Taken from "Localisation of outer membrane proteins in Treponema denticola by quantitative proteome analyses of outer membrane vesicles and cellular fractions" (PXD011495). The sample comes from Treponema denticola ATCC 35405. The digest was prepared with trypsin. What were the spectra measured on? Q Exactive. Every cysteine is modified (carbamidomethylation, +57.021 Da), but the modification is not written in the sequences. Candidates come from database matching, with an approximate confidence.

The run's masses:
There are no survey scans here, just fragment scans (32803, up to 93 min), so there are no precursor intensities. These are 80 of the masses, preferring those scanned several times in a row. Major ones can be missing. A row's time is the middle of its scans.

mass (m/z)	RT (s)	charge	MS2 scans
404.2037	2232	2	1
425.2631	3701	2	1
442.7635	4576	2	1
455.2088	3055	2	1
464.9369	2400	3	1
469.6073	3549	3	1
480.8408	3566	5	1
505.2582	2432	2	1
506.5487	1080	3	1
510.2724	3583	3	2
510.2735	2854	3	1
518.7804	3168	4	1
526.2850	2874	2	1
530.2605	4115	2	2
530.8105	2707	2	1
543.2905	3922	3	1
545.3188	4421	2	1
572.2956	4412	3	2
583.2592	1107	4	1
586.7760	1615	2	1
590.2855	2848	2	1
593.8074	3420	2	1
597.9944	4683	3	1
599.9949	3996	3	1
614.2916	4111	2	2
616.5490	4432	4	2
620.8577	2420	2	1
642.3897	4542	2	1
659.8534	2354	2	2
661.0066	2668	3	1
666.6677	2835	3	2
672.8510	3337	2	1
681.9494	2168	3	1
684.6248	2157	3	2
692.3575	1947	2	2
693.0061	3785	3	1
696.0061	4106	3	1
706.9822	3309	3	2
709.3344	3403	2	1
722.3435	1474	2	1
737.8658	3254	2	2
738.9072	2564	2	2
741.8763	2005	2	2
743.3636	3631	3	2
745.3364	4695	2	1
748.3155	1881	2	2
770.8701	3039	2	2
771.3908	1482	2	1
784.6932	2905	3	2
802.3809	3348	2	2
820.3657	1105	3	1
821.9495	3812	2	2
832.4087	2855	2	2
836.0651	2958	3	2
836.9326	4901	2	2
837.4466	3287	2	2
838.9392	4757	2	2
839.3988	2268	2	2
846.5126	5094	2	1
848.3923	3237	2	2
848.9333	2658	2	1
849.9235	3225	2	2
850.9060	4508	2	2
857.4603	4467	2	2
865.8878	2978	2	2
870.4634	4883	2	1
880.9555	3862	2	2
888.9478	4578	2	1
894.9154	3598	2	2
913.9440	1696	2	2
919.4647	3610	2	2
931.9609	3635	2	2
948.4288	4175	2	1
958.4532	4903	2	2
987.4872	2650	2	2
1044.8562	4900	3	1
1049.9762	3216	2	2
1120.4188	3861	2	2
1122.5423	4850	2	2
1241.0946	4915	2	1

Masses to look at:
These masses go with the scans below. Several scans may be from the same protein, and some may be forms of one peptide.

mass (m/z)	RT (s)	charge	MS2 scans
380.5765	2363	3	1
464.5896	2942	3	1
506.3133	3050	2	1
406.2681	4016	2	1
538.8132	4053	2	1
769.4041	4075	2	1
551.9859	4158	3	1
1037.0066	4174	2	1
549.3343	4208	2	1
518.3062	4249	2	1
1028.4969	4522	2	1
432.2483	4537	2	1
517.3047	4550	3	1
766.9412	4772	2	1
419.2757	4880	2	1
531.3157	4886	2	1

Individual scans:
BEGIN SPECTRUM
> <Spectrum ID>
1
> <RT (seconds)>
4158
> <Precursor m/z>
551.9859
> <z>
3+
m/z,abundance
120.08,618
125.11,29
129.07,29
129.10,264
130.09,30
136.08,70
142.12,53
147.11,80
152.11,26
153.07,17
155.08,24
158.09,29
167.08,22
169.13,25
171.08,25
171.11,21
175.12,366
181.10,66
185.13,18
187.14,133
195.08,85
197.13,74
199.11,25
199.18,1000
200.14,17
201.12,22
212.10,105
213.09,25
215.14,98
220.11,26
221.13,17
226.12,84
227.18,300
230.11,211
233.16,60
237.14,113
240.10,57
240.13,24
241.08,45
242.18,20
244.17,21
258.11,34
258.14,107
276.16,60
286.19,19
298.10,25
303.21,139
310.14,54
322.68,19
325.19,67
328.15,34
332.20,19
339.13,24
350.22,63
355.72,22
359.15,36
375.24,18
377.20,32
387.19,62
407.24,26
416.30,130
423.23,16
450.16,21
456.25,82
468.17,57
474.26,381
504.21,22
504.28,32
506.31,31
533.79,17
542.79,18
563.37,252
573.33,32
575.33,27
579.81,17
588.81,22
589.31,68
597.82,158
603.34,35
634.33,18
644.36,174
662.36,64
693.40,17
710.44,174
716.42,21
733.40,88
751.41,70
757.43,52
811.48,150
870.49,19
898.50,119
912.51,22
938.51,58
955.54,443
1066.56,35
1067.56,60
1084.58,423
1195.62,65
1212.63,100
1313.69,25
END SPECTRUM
Ions assigned: {"120.08": "immonium F", "158.09": "y1-NH3", "175.12": "y1", "187.14": "internal-LT-CO", "197.13": "internal-LT-H2O", "199.18": "a2", "200.14": "y3-NH3++", "212.10": "internal-TQ-H2O", "215.14": "internal-LT", "227.18": "b2", "230.11": "internal-TQ", "240.10": "internal-QE-H2O", "242.18": "internal-IK", "258.11": "internal-QE", "286.19": "y2-NH3", "303.21": "y2", "355.72": "y5++", "359.15": "internal-TQE", "416.30": "y3", "533.79": "y9-H2O++", "542.79": "y9++", "563.37": "y4", "597.82": "y10-H2O++", "710.44": "y5", "811.48": "y6", "938.51": "y8-NH3", "955.54": "y8", "1066.56": "y9-H2O", "1067.56": "y9-NH3", "1084.58": "y9", "1195.62": "y10-NH3", "1212.63": "y10", "1313.69": "y11"}
Top candidate: LILTQEGSTFFIKR with an M+1 precursor
Confidence: confident, 99%

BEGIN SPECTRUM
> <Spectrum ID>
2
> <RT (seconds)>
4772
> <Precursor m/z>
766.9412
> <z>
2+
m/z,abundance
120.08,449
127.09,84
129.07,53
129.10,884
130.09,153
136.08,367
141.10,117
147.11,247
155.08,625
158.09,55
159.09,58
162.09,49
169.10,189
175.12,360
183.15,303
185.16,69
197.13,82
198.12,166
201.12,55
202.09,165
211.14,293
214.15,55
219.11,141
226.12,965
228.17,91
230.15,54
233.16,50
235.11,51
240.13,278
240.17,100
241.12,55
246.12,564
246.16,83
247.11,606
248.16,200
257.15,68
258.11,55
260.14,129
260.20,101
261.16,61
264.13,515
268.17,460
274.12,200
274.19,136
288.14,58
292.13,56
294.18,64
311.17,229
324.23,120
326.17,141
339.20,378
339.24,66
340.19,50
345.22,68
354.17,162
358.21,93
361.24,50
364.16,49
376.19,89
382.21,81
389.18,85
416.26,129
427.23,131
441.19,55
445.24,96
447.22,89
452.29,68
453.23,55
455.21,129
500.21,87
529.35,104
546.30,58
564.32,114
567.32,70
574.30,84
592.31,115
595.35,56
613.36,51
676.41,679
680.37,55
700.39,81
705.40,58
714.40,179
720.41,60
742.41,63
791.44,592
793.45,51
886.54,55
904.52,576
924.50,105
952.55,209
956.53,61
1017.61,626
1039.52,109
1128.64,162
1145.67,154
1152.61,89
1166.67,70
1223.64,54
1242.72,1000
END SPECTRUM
Ions assigned: {"120.08": "immonium F", "129.10": "y1-H2O", "130.09": "y1-NH3", "147.11": "y1", "230.15": "y2-H2O", "248.16": "y2", "326.17": "a3", "354.17": "b3", "361.24": "y3", "453.23": "b4", "595.35": "y5", "742.41": "y6", "952.55": "y8"}
Top candidate: [Gln->pyro-Glu]-QEIVKPLFSFITK
Confidence: probable, 90%

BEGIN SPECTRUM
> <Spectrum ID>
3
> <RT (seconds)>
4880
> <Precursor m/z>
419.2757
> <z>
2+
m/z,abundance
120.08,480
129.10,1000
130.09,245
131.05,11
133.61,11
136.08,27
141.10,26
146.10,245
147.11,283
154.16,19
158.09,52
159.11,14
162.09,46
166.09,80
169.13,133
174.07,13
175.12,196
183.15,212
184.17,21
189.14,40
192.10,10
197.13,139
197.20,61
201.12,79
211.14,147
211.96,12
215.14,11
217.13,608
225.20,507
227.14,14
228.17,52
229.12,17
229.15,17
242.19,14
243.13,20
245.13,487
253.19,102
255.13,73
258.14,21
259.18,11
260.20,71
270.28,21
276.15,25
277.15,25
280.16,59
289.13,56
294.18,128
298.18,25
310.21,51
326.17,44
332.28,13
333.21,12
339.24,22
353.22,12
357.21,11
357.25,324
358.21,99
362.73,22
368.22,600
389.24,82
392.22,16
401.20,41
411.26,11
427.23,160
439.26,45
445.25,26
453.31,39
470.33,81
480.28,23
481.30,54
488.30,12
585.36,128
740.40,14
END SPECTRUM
Ions assigned: {"129.10": "y1-H2O", "130.09": "y1-NH3", "147.11": "y1", "225.20": "a2", "242.19": "y2-H2O", "253.19": "b2", "260.20": "y2", "326.17": "internal-DLP", "339.24": "y3-H2O", "357.25": "y3", "368.22": "b3", "439.26": "internal-LDLP", "453.31": "y4-NH3", "470.33": "y4", "481.30": "b4", "585.36": "y5"}
Top candidate: [Delta:H(2)C(2)]-ILDLPLK
Confidence: probable, 90%

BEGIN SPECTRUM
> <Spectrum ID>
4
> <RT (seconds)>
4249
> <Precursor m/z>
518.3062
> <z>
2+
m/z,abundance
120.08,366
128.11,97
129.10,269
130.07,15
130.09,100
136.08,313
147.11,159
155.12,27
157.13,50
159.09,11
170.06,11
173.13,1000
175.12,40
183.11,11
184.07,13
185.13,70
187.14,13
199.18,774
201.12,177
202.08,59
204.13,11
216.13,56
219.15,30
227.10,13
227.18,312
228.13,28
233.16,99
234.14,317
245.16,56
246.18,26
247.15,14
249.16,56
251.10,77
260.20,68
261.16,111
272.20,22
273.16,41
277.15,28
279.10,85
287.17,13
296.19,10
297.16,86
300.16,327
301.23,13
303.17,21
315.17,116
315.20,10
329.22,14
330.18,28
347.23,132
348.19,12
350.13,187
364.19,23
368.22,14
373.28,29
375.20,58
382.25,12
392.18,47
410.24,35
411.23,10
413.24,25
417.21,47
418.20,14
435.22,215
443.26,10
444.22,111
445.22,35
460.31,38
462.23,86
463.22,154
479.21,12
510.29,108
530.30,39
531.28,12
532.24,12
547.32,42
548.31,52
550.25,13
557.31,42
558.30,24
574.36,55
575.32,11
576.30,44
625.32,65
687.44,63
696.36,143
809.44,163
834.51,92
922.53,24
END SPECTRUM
Ions assigned: {"129.10": "y1-H2O", "130.09": "y1-NH3", "136.08": "immonium Y", "147.11": "y1", "199.18": "a2", "216.13": "y2-H2O", "227.18": "b2", "234.14": "y2", "300.16": "internal-LAD", "329.22": "y3-H2O", "347.23": "y3", "350.13": "internal-ADY", "364.19": "internal-YIS", "392.18": "internal-DYI", "413.24": "internal-LLAD", "463.22": "internal-LADY", "479.21": "internal-DYIS", "510.29": "y4", "625.32": "y5", "696.36": "y6", "809.44": "y7", "922.53": "y8"}
Top candidate: LLLADYISK
Confidence: confident, 99%

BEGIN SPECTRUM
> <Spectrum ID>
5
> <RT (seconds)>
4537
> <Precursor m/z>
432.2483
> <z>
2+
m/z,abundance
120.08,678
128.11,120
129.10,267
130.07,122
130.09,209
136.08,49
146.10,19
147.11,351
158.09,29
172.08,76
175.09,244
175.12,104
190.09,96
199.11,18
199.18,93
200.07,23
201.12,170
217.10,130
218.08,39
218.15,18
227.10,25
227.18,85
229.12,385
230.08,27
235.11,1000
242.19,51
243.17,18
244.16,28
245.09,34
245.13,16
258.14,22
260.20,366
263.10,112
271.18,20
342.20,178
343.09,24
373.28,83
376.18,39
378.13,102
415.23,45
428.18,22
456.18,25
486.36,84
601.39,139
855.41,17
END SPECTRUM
Ions assigned: {"120.08": "immonium F", "129.10": "y1-H2O", "130.09": "y1-NH3", "147.11": "y1", "199.18": "internal-LI-CO", "201.12": "internal-DL-CO", "227.18": "internal-LI", "229.12": "internal-DL", "235.11": "a2", "242.19": "y2-H2O", "243.17": "y2-NH3", "245.09": "b2-H2O", "260.20": "y2", "263.10": "b2", "342.20": "internal-DLI", "373.28": "y3", "376.18": "internal-FDL", "378.13": "b3", "486.36": "y4", "601.39": "y5"}
Top candidate: DFDLILK
Confidence: confident, 99%

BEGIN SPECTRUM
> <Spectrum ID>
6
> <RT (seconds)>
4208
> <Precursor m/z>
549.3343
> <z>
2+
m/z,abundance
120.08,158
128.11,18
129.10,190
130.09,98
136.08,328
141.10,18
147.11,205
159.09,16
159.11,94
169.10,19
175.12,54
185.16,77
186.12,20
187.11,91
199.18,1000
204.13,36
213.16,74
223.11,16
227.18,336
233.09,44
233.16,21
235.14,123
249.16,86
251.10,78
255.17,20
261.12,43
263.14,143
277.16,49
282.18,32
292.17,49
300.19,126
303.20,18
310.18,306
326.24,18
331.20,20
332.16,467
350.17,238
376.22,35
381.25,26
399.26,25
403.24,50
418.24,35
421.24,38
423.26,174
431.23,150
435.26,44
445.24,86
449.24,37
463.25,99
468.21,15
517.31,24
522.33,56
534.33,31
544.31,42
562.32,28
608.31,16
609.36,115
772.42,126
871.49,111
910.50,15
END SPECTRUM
Ions assigned: {"129.10": "y1-H2O", "130.09": "y1-NH3", "136.08": "immonium Y", "147.11": "y1", "159.11": "internal-SV-CO", "169.10": "internal-SV-H2O", "185.16": "internal-IV-CO", "187.11": "internal-SV", "199.18": "a2", "213.16": "internal-IV", "223.11": "internal-YS-CO", "227.18": "b2", "233.09": "internal-YS-H2O", "235.14": "internal-VY-CO", "249.16": "internal-LY-CO", "251.10": "internal-YS", "263.14": "internal-VY", "277.16": "internal-LY", "282.18": "internal-SVL-H2O", "292.17": "y2-H2O", "300.19": "internal-SVL", "310.18": "y2", "326.24": "b3", "332.16": "internal-VYS-H2O", "350.17": "internal-VYS", "376.22": "internal-IVY", "423.26": "y3", "449.24": "internal-VYSV", "463.25": "internal-IVYS", "522.33": "y4", "609.36": "y5", "772.42": "y6", "871.49": "y7"}
Top candidate: LIVYSVLYK
Confidence: confident, 99%

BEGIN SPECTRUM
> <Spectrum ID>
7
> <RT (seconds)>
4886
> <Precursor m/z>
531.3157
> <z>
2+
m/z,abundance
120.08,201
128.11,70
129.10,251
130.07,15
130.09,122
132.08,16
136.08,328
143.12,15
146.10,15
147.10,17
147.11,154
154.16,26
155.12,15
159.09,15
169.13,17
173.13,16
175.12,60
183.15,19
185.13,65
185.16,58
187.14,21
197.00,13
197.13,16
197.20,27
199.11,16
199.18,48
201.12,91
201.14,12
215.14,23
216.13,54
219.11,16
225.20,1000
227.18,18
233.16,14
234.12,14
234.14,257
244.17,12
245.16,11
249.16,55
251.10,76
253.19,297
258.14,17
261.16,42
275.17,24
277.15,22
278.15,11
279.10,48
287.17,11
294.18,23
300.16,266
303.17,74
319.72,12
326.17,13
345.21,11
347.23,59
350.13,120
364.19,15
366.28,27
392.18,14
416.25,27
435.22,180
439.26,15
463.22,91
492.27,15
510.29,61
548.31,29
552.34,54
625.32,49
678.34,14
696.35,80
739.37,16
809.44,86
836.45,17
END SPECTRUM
Relative to scan 4, the neutral mass is about 26.02 Da heavier. The peaks in common include scan 4's y1, y2, y3, y4, y5, y6 and y7. Shifted by that mass: scan 4's b2 to 253.19.
Ions assigned: {"129.10": "y1-H2O", "130.09": "y1-NH3", "136.08": "immonium Y", "147.11": "y1", "173.13": "internal-IS-CO", "185.13": "internal-LA", "199.18": "internal-LL-CO", "201.12": "internal-IS", "216.13": "y2-H2O", "225.20": "a2", "227.18": "internal-LL", "234.14": "y2", "249.16": "internal-YI-CO", "251.10": "internal-DY-CO", "253.19": "b2", "277.15": "internal-YI", "279.10": "internal-DY", "300.16": "internal-LAD", "347.23": "y3", "350.13": "internal-ADY", "364.19": "internal-YIS", "366.28": "b3", "392.18": "internal-DYI", "463.22": "internal-LADY", "510.29": "y4", "552.34": "b5", "625.32": "y5", "678.34": "y6-H2O", "696.35": "y6", "809.44": "y7"}
Top candidate: [Delta:H(2)C(2)]-LLLADYISK
Confidence: probable, 90%

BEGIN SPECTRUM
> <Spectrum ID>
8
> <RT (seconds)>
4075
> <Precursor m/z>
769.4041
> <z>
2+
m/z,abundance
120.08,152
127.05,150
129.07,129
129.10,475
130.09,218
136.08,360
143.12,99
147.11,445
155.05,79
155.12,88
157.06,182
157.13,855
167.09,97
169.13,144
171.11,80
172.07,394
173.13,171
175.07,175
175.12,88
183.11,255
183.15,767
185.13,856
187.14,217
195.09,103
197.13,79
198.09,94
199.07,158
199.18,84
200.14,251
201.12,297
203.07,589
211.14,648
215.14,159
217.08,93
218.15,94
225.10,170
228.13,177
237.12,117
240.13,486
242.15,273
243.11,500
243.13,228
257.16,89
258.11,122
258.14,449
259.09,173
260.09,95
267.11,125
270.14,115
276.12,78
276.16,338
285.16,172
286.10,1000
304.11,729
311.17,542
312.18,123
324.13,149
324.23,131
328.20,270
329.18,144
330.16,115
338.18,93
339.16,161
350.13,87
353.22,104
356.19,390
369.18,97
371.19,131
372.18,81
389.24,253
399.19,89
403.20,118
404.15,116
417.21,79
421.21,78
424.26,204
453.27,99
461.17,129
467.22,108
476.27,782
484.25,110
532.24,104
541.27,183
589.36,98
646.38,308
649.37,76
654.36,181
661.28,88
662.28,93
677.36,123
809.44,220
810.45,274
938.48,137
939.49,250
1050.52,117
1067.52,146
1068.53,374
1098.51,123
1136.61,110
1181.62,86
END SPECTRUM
Ions assigned: {"129.10": "y1-H2O", "130.09": "y1-NH3", "136.08": "immonium Y", "147.11": "y1", "157.13": "a2", "185.13": "b2", "242.15": "b3", "243.11": "internal-AGN", "258.14": "y2-H2O", "276.16": "y2", "285.16": "internal-GNI", "328.20": "a4", "338.18": "b4-H2O", "339.16": "b4-NH3", "350.13": "internal-EYG", "356.19": "b4", "389.24": "y3", "421.21": "internal-YGIS", "476.27": "y4", "589.36": "y5", "646.38": "y6", "809.44": "y7", "810.45": "y7 13C", "938.48": "y8", "939.49": "y8 13C", "1067.52": "y9", "1068.53": "y9 13C"}
Top candidate: LAGNIEEYGISLEK with an M+2 precursor
Confidence: confident, 99%

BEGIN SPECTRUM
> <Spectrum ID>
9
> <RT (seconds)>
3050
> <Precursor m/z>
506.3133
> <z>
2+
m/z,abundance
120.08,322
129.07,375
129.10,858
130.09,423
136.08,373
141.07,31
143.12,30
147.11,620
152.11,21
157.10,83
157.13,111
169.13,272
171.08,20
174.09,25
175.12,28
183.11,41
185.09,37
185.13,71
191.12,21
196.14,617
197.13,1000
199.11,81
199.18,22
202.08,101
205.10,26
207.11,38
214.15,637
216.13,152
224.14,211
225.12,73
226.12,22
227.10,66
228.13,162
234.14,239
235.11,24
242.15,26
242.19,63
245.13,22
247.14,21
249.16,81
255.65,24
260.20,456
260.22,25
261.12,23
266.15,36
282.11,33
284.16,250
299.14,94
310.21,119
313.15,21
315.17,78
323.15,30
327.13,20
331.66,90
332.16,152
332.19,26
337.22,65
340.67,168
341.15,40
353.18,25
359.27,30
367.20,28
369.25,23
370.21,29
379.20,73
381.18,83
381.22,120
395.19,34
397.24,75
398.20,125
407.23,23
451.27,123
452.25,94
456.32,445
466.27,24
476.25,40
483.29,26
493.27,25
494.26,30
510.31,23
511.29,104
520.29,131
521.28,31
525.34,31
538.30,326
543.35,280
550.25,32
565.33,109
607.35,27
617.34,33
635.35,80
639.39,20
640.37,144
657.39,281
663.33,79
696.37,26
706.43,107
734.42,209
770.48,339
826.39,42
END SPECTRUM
Ions assigned: {"129.10": "y1-H2O", "130.09": "y1-NH3", "147.11": "y1", "214.15": "a2", "224.14": "b2-H2O", "225.12": "b2-NH3", "242.15": "b2", "242.19": "y2-H2O", "260.20": "y2", "266.15": "internal-SPV-H2O", "284.16": "internal-SPV", "299.14": "internal-NSP", "310.21": "internal-PVI", "315.17": "internal-LNS", "337.22": "b3-H2O", "359.27": "y3", "397.24": "internal-SPVI", "398.20": "internal-NSPV", "451.27": "b4-H2O", "452.25": "b4-NH3", "456.32": "y4", "525.34": "y5-H2O", "538.30": "b5-H2O", "543.35": "y5", "635.35": "b6-H2O", "639.39": "y6-H2O", "640.37": "y6-NH3", "657.39": "y6", "734.42": "b7-H2O", "770.48": "y7"}
Top candidate: QILNSPVIK
Confidence: confident, 99%

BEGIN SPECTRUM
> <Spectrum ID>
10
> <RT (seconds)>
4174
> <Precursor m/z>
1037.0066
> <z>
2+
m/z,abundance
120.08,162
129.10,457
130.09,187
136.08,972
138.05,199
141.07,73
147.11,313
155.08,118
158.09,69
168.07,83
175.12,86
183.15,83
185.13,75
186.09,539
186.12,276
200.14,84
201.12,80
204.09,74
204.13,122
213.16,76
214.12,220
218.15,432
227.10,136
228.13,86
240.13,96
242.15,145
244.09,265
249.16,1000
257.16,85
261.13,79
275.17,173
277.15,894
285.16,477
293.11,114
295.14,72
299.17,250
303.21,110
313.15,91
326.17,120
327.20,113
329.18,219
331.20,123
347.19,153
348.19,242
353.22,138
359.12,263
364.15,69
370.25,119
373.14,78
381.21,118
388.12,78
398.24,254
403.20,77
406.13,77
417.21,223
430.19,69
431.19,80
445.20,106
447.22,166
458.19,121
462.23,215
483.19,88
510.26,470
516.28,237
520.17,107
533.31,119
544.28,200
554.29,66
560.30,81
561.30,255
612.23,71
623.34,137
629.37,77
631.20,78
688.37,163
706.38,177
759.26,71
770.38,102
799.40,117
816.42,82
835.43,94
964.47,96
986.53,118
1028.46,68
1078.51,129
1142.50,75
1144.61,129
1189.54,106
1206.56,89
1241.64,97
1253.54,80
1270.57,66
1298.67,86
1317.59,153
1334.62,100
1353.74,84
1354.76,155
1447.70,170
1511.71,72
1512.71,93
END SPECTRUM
Ions assigned: {"129.10": "y1-H2O", "130.09": "y1-NH3", "136.08": "immonium Y", "147.11": "y1", "200.14": "y2-H2O", "201.12": "y2-NH3", "218.15": "y2", "249.16": "a2", "277.15": "b2", "285.16": "internal-ANV", "299.17": "internal-LAN", "327.20": "internal-NVL", "329.18": "y3-H2O", "347.19": "y3", "348.19": "b3", "364.15": "internal-YEA", "373.14": "internal-NEE", "388.12": "internal-EEM[Oxidation]-H2O", "398.24": "internal-LANV", "406.13": "internal-EEM[Oxidation]", "445.20": "b4-NH3", "462.23": "b4", "510.26": "y4", "520.17": "internal-NEEM[Oxidation]", "533.31": "a5", "544.28": "b5-NH3", "561.30": "b5", "623.34": "y5", "706.38": "y6-CH4SO", "770.38": "y6", "835.43": "y7-CH4SO", "964.47": "y8-CH4SO", "1028.46": "y8", "1078.51": "y9-CH4SO", "1142.50": "y9", "1206.56": "y10-CH4SO", "1253.54": "y10-NH3", "1270.57": "y10", "1334.62": "y11-CH4SO", "1447.70": "y12-CH4SO", "1511.71": "y12", "1512.71": "y12 13C"}
Top candidate: YLANVLQQNEEM[Oxidation]IYEAK with an M+1 precursor
Confidence: confident, 99%

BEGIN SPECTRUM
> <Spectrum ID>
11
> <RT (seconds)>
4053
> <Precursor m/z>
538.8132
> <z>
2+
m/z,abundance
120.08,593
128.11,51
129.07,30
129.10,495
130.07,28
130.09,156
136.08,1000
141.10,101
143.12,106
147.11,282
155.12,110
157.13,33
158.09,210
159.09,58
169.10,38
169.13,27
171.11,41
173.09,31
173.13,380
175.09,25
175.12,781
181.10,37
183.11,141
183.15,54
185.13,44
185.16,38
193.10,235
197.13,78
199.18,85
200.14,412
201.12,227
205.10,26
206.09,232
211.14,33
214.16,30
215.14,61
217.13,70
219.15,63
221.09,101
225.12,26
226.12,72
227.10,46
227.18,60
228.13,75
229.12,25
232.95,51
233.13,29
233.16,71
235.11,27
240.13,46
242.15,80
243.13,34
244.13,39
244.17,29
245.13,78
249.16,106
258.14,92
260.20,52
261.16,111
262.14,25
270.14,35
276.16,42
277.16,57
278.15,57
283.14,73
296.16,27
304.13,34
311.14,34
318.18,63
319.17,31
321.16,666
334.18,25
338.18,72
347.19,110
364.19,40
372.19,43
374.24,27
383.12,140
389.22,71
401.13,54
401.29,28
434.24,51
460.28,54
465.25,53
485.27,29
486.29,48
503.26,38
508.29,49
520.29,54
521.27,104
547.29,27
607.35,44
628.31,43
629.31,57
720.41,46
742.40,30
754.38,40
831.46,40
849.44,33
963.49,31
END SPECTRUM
Ions assigned: {"120.08": "immonium F", "129.10": "y1-H2O", "130.09": "y1-NH3", "147.11": "y1", "200.14": "a2", "228.13": "b2", "258.14": "y2-H2O", "276.16": "y2", "338.18": "b3-H2O", "347.19": "y3", "460.28": "y4", "607.35": "y5", "720.41": "y6", "831.46": "y7-NH3"}
Top candidate: NIQLFLAEK with an M+1 precursor
Confidence: probable, 95%

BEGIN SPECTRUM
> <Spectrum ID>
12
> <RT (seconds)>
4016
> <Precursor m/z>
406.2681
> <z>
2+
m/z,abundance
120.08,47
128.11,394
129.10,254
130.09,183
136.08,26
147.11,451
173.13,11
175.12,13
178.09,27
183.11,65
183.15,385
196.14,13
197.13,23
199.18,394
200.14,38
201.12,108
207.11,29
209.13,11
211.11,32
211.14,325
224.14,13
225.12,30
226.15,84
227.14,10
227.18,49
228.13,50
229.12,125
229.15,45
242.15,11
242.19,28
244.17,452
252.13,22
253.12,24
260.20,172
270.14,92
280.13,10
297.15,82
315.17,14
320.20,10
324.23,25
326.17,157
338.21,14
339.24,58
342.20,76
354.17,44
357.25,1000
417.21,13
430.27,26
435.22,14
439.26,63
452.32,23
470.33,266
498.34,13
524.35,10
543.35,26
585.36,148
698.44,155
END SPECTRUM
Compared with scan 3, the neutral mass is about 26.02 Da lighter. Shared peaks include scan 3's y1, y2, y3, y4 and y5. Moved by the same mass: that scan's b2 to 227.18, b3 to 342.20.
Ions assigned: {"129.10": "y1-H2O", "130.09": "y1-NH3", "147.11": "y1", "183.15": "internal-LP-CO", "199.18": "a2", "201.12": "internal-LD-CO", "211.14": "internal-LP", "227.18": "b2", "229.12": "internal-LD", "242.19": "y2-H2O", "260.20": "y2", "324.23": "internal-LPL", "326.17": "internal-DLP", "339.24": "y3-H2O", "342.20": "b3", "357.25": "y3", "439.26": "internal-LDLP", "452.32": "y4-H2O", "470.33": "y4", "585.36": "y5", "698.44": "y6"}
Top candidate: ILDLPLK
Confidence: confident, 99%

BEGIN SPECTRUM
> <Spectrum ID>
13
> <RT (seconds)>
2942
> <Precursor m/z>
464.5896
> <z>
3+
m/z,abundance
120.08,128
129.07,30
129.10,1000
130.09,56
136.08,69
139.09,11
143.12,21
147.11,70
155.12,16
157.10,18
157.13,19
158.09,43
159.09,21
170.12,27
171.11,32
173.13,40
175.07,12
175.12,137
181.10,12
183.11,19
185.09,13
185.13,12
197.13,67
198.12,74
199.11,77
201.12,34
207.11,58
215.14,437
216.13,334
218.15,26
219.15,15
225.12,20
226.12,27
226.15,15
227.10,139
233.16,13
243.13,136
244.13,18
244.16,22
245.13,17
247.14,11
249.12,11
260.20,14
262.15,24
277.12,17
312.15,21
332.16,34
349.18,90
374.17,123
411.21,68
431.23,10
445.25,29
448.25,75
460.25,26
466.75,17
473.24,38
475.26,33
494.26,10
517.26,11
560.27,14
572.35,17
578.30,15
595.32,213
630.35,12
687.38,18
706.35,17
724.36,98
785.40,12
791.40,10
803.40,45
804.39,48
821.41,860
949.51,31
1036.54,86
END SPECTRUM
Ions assigned: {"120.08": "immonium F", "158.09": "y1-NH3", "173.13": "internal-IS-CO", "175.07": "internal-SS", "175.12": "y1", "183.11": "internal-IS-H2O", "198.12": "internal-SK-H2O", "199.11": "internal-PE-CO", "201.12": "internal-IS", "215.14": "a2", "216.13": "internal-SK", "219.15": "internal-FV-CO", "225.12": "b2-H2O", "226.15": "internal-KP", "227.10": "internal-PE", "243.13": "b2", "245.13": "y2-NH3", "247.14": "internal-FV", "249.12": "internal-EF-CO", "262.15": "y2", "277.12": "internal-EF", "332.16": "y3-NH3", "349.18": "y3", "374.17": "internal-PEF", "411.21": "y7++", "431.23": "y4-NH3", "448.25": "y4", "466.75": "y8-NH3++", "473.24": "internal-PEFV", "475.26": "y8++", "578.30": "y5-NH3", "595.32": "y5", "706.35": "y6-H2O", "724.36": "y6", "803.40": "y7-H2O", "804.39": "y7-NH3", "821.41": "y7", "949.51": "y8", "1036.54": "y9"}
Top candidate: IEISKPEFVSSR
Confidence: confident, 99%

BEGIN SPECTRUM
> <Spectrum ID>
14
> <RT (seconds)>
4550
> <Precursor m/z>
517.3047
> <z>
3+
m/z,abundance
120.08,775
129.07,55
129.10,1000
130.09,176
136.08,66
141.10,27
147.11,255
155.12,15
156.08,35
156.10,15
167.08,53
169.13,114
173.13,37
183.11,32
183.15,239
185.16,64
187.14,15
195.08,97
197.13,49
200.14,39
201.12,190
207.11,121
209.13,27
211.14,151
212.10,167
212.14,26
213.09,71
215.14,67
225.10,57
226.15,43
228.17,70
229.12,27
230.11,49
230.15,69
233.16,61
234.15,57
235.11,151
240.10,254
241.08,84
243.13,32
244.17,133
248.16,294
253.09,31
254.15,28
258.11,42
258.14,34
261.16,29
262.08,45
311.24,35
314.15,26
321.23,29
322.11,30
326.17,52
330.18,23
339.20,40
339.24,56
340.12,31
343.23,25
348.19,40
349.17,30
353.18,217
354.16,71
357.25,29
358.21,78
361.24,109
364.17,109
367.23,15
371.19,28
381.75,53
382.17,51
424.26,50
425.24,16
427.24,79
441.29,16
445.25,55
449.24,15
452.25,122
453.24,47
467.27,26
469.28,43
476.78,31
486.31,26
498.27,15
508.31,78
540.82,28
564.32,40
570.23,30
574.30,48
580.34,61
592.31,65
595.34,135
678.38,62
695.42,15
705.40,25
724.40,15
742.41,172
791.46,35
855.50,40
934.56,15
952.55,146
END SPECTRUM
Compared with scan 2, the neutral mass is about 17.02 Da heavier. The peaks in common include scan 2's y1, y2, y3, y5, y6 and y8. Moved by the same mass: that scan's b3 to 371.19.
Ions assigned: {"120.08": "immonium F", "129.10": "y1-H2O", "130.09": "y1-NH3", "147.11": "y1", "183.15": "internal-PL-CO", "187.14": "internal-IT-CO", "197.13": "internal-IT-H2O", "207.11": "internal-FS-CO", "211.14": "internal-PL", "215.14": "internal-IT", "226.15": "internal-KP", "228.17": "internal-VK", "230.11": "a2", "230.15": "y2-H2O", "233.16": "internal-LF-CO", "235.11": "internal-FS", "240.10": "b2-H2O", "241.08": "b2-NH3", "243.13": "internal-EI", "248.16": "y2", "258.11": "b2", "261.16": "internal-LF", "330.18": "internal-LFS-H2O", "339.20": "b6-H2O++", "339.24": "internal-KPL", "343.23": "y3-H2O", "348.19": "internal-LFS", "353.18": "b3-H2O", "354.16": "b3-NH3", "358.21": "internal-PLF", "361.24": "y3", "364.17": "internal-FSF-H2O", "371.19": "b3", "382.17": "internal-FSF", "445.25": "internal-PLFS", "452.25": "b4-H2O", "453.24": "b4-NH3", "469.28": "b8-H2O++", "476.78": "y8++", "486.31": "internal-KPLF", "508.31": "y4", "540.82": "y9++", "580.34": "b5-H2O", "592.31": "internal-PLFSF", "595.34": "y5", "678.38": "b6-NH3", "705.40": "internal-PLFSFI", "724.40": "y6-H2O", "742.41": "y6", "791.46": "b7-NH3", "855.50": "y7", "952.55": "y8"}
Top candidate: QEIVKPLFSFITK
Confidence: confident, 99%

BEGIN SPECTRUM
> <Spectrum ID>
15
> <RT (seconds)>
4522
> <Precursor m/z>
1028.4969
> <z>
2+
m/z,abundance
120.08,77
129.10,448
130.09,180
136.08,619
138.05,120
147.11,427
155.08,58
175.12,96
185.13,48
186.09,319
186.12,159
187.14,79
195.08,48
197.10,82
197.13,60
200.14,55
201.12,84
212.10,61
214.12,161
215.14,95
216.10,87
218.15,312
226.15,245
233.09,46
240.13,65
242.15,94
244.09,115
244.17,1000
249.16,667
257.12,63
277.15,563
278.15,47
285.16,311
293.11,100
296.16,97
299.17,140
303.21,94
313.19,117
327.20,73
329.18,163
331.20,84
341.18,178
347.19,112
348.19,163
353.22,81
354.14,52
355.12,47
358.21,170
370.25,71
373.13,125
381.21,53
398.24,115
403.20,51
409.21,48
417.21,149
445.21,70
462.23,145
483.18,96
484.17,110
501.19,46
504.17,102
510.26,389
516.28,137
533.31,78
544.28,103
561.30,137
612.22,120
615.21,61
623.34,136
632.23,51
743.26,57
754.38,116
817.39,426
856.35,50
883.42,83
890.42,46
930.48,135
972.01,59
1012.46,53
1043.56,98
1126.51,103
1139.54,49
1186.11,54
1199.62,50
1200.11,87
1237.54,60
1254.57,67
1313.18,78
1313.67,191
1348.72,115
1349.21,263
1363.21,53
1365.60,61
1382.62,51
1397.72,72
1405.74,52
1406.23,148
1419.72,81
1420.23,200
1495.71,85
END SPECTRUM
Ions assigned: {"129.10": "y1-H2O", "130.09": "y1-NH3", "136.08": "immonium Y", "147.11": "y1", "200.14": "y2-H2O", "201.12": "y2-NH3", "218.15": "y2", "249.16": "a2", "277.15": "b2", "285.16": "internal-ANV", "299.17": "internal-LAN", "327.20": "internal-NVL", "329.18": "y3-H2O", "347.19": "y3", "348.19": "b3", "355.12": "internal-NEE-H2O", "373.13": "internal-NEE", "398.24": "internal-LANV", "445.21": "b4-NH3", "462.23": "b4", "504.17": "internal-NEEM", "510.26": "y4", "533.31": "a5", "544.28": "b5-NH3", "561.30": "b5", "623.34": "y5", "754.38": "y6", "883.42": "y7", "1012.46": "y8", "1126.51": "y9", "1237.54": "y10-NH3", "1254.57": "y10", "1365.60": "y11-NH3", "1382.62": "y11", "1495.71": "y12"}
Top candidate: YLANVLQQNEEMIYEAK
Confidence: probable, 90%

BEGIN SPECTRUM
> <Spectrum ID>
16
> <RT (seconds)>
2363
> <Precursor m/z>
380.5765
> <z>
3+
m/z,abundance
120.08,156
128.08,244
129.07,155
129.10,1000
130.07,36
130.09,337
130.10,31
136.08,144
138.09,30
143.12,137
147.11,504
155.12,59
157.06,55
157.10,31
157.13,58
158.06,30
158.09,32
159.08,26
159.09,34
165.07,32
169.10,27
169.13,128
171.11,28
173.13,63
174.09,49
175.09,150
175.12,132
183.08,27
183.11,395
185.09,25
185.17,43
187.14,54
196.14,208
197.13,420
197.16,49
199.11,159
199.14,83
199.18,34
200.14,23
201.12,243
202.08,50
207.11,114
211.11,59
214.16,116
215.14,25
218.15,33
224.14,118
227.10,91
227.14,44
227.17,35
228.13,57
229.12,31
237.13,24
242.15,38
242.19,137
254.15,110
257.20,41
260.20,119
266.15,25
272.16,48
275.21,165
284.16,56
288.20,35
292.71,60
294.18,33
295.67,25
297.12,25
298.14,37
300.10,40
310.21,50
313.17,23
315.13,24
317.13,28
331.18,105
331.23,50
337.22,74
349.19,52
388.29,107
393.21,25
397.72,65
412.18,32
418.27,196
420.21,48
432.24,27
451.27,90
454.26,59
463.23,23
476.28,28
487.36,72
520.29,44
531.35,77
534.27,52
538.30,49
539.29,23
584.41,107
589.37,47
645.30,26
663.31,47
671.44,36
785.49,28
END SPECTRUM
Relative to scan 9, this peptide measures about 128.10 Da heavier. Shared peaks include that scan's b2 and y1. Shifted by that mass: that scan's y2 to 388.29 (y3 here), y3 to 487.36 (y4 here), y4 to 584.41 (y5 here), y5 to 671.44 (y6 here), y6 to 785.49 (y7 here).
Ions assigned: {"129.10": "y1-H2O", "130.09": "y1-NH3", "147.11": "y1", "214.16": "a2", "224.14": "b2-H2O", "242.15": "b2", "257.20": "y2-H2O", "266.15": "internal-SPV-H2O", "275.21": "y2", "284.16": "internal-SPV", "292.71": "y5++", "310.21": "internal-PVI", "337.22": "b3-H2O", "388.29": "y3", "451.27": "b4-H2O", "487.36": "y4", "538.30": "b5-H2O", "584.41": "y5", "671.44": "y6", "785.49": "y7"}
Top candidate: QILNSPVIKK
Confidence: confident, 99%

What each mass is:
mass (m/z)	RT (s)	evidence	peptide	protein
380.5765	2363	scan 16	QILNSPVIKK	Uncharacterized protein (Q73NM4)
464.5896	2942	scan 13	IEISKPEFVSSR	Uncharacterized protein (Q73NM4)
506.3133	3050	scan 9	QILNSPVIK	Uncharacterized protein (Q73NM4)
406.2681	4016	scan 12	ILDLPLK	Uncharacterized protein (Q73NM4)
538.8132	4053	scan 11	NIQLFLAEK with an M+1 precursor	Uncharacterized protein (Q73NM4)
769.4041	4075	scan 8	LAGNIEEYGISLEK with an M+2 precursor	Uncharacterized protein (Q73NM4)
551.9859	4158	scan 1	LILTQEGSTFFIKR with an M+1 precursor	Uncharacterized protein (Q73NM4)
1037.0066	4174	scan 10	YLANVLQQNEEM[Oxidation]IYEAK with an M+1 precursor	Uncharacterized protein (Q73NM4)
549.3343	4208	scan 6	LIVYSVLYK	Uncharacterized protein (Q73NM4)
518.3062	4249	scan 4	LLLADYISK	Uncharacterized protein (Q73NM4)
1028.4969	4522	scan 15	YLANVLQQNEEMIYEAK	Uncharacterized protein (Q73NM4)
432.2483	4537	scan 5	DFDLILK	Uncharacterized protein (Q73NM4)
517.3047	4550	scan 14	QEIVKPLFSFITK	Uncharacterized protein (Q73NM4)
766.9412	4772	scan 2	[Gln->pyro-Glu]-QEIVKPLFSFITK	Uncharacterized protein (Q73NM4)
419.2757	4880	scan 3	[Delta:H(2)C(2)]-ILDLPLK	Uncharacterized protein (Q73NM4)
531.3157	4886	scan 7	[Delta:H(2)C(2)]-LLLADYISK	Uncharacterized protein (Q73NM4)

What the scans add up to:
- Scans 1, 2, 3, 4, 5, 6, 7, 8, 9, 10, 11, 12, 13, 14, 15 and 16: 12 peptides of Uncharacterized protein (TDE_1128, Q73NM4). These scans cover residues 9-29, 38-51, 60-80, 89-97, 106-115, 135-164, 174-182 and 203-209 of its 389 residues.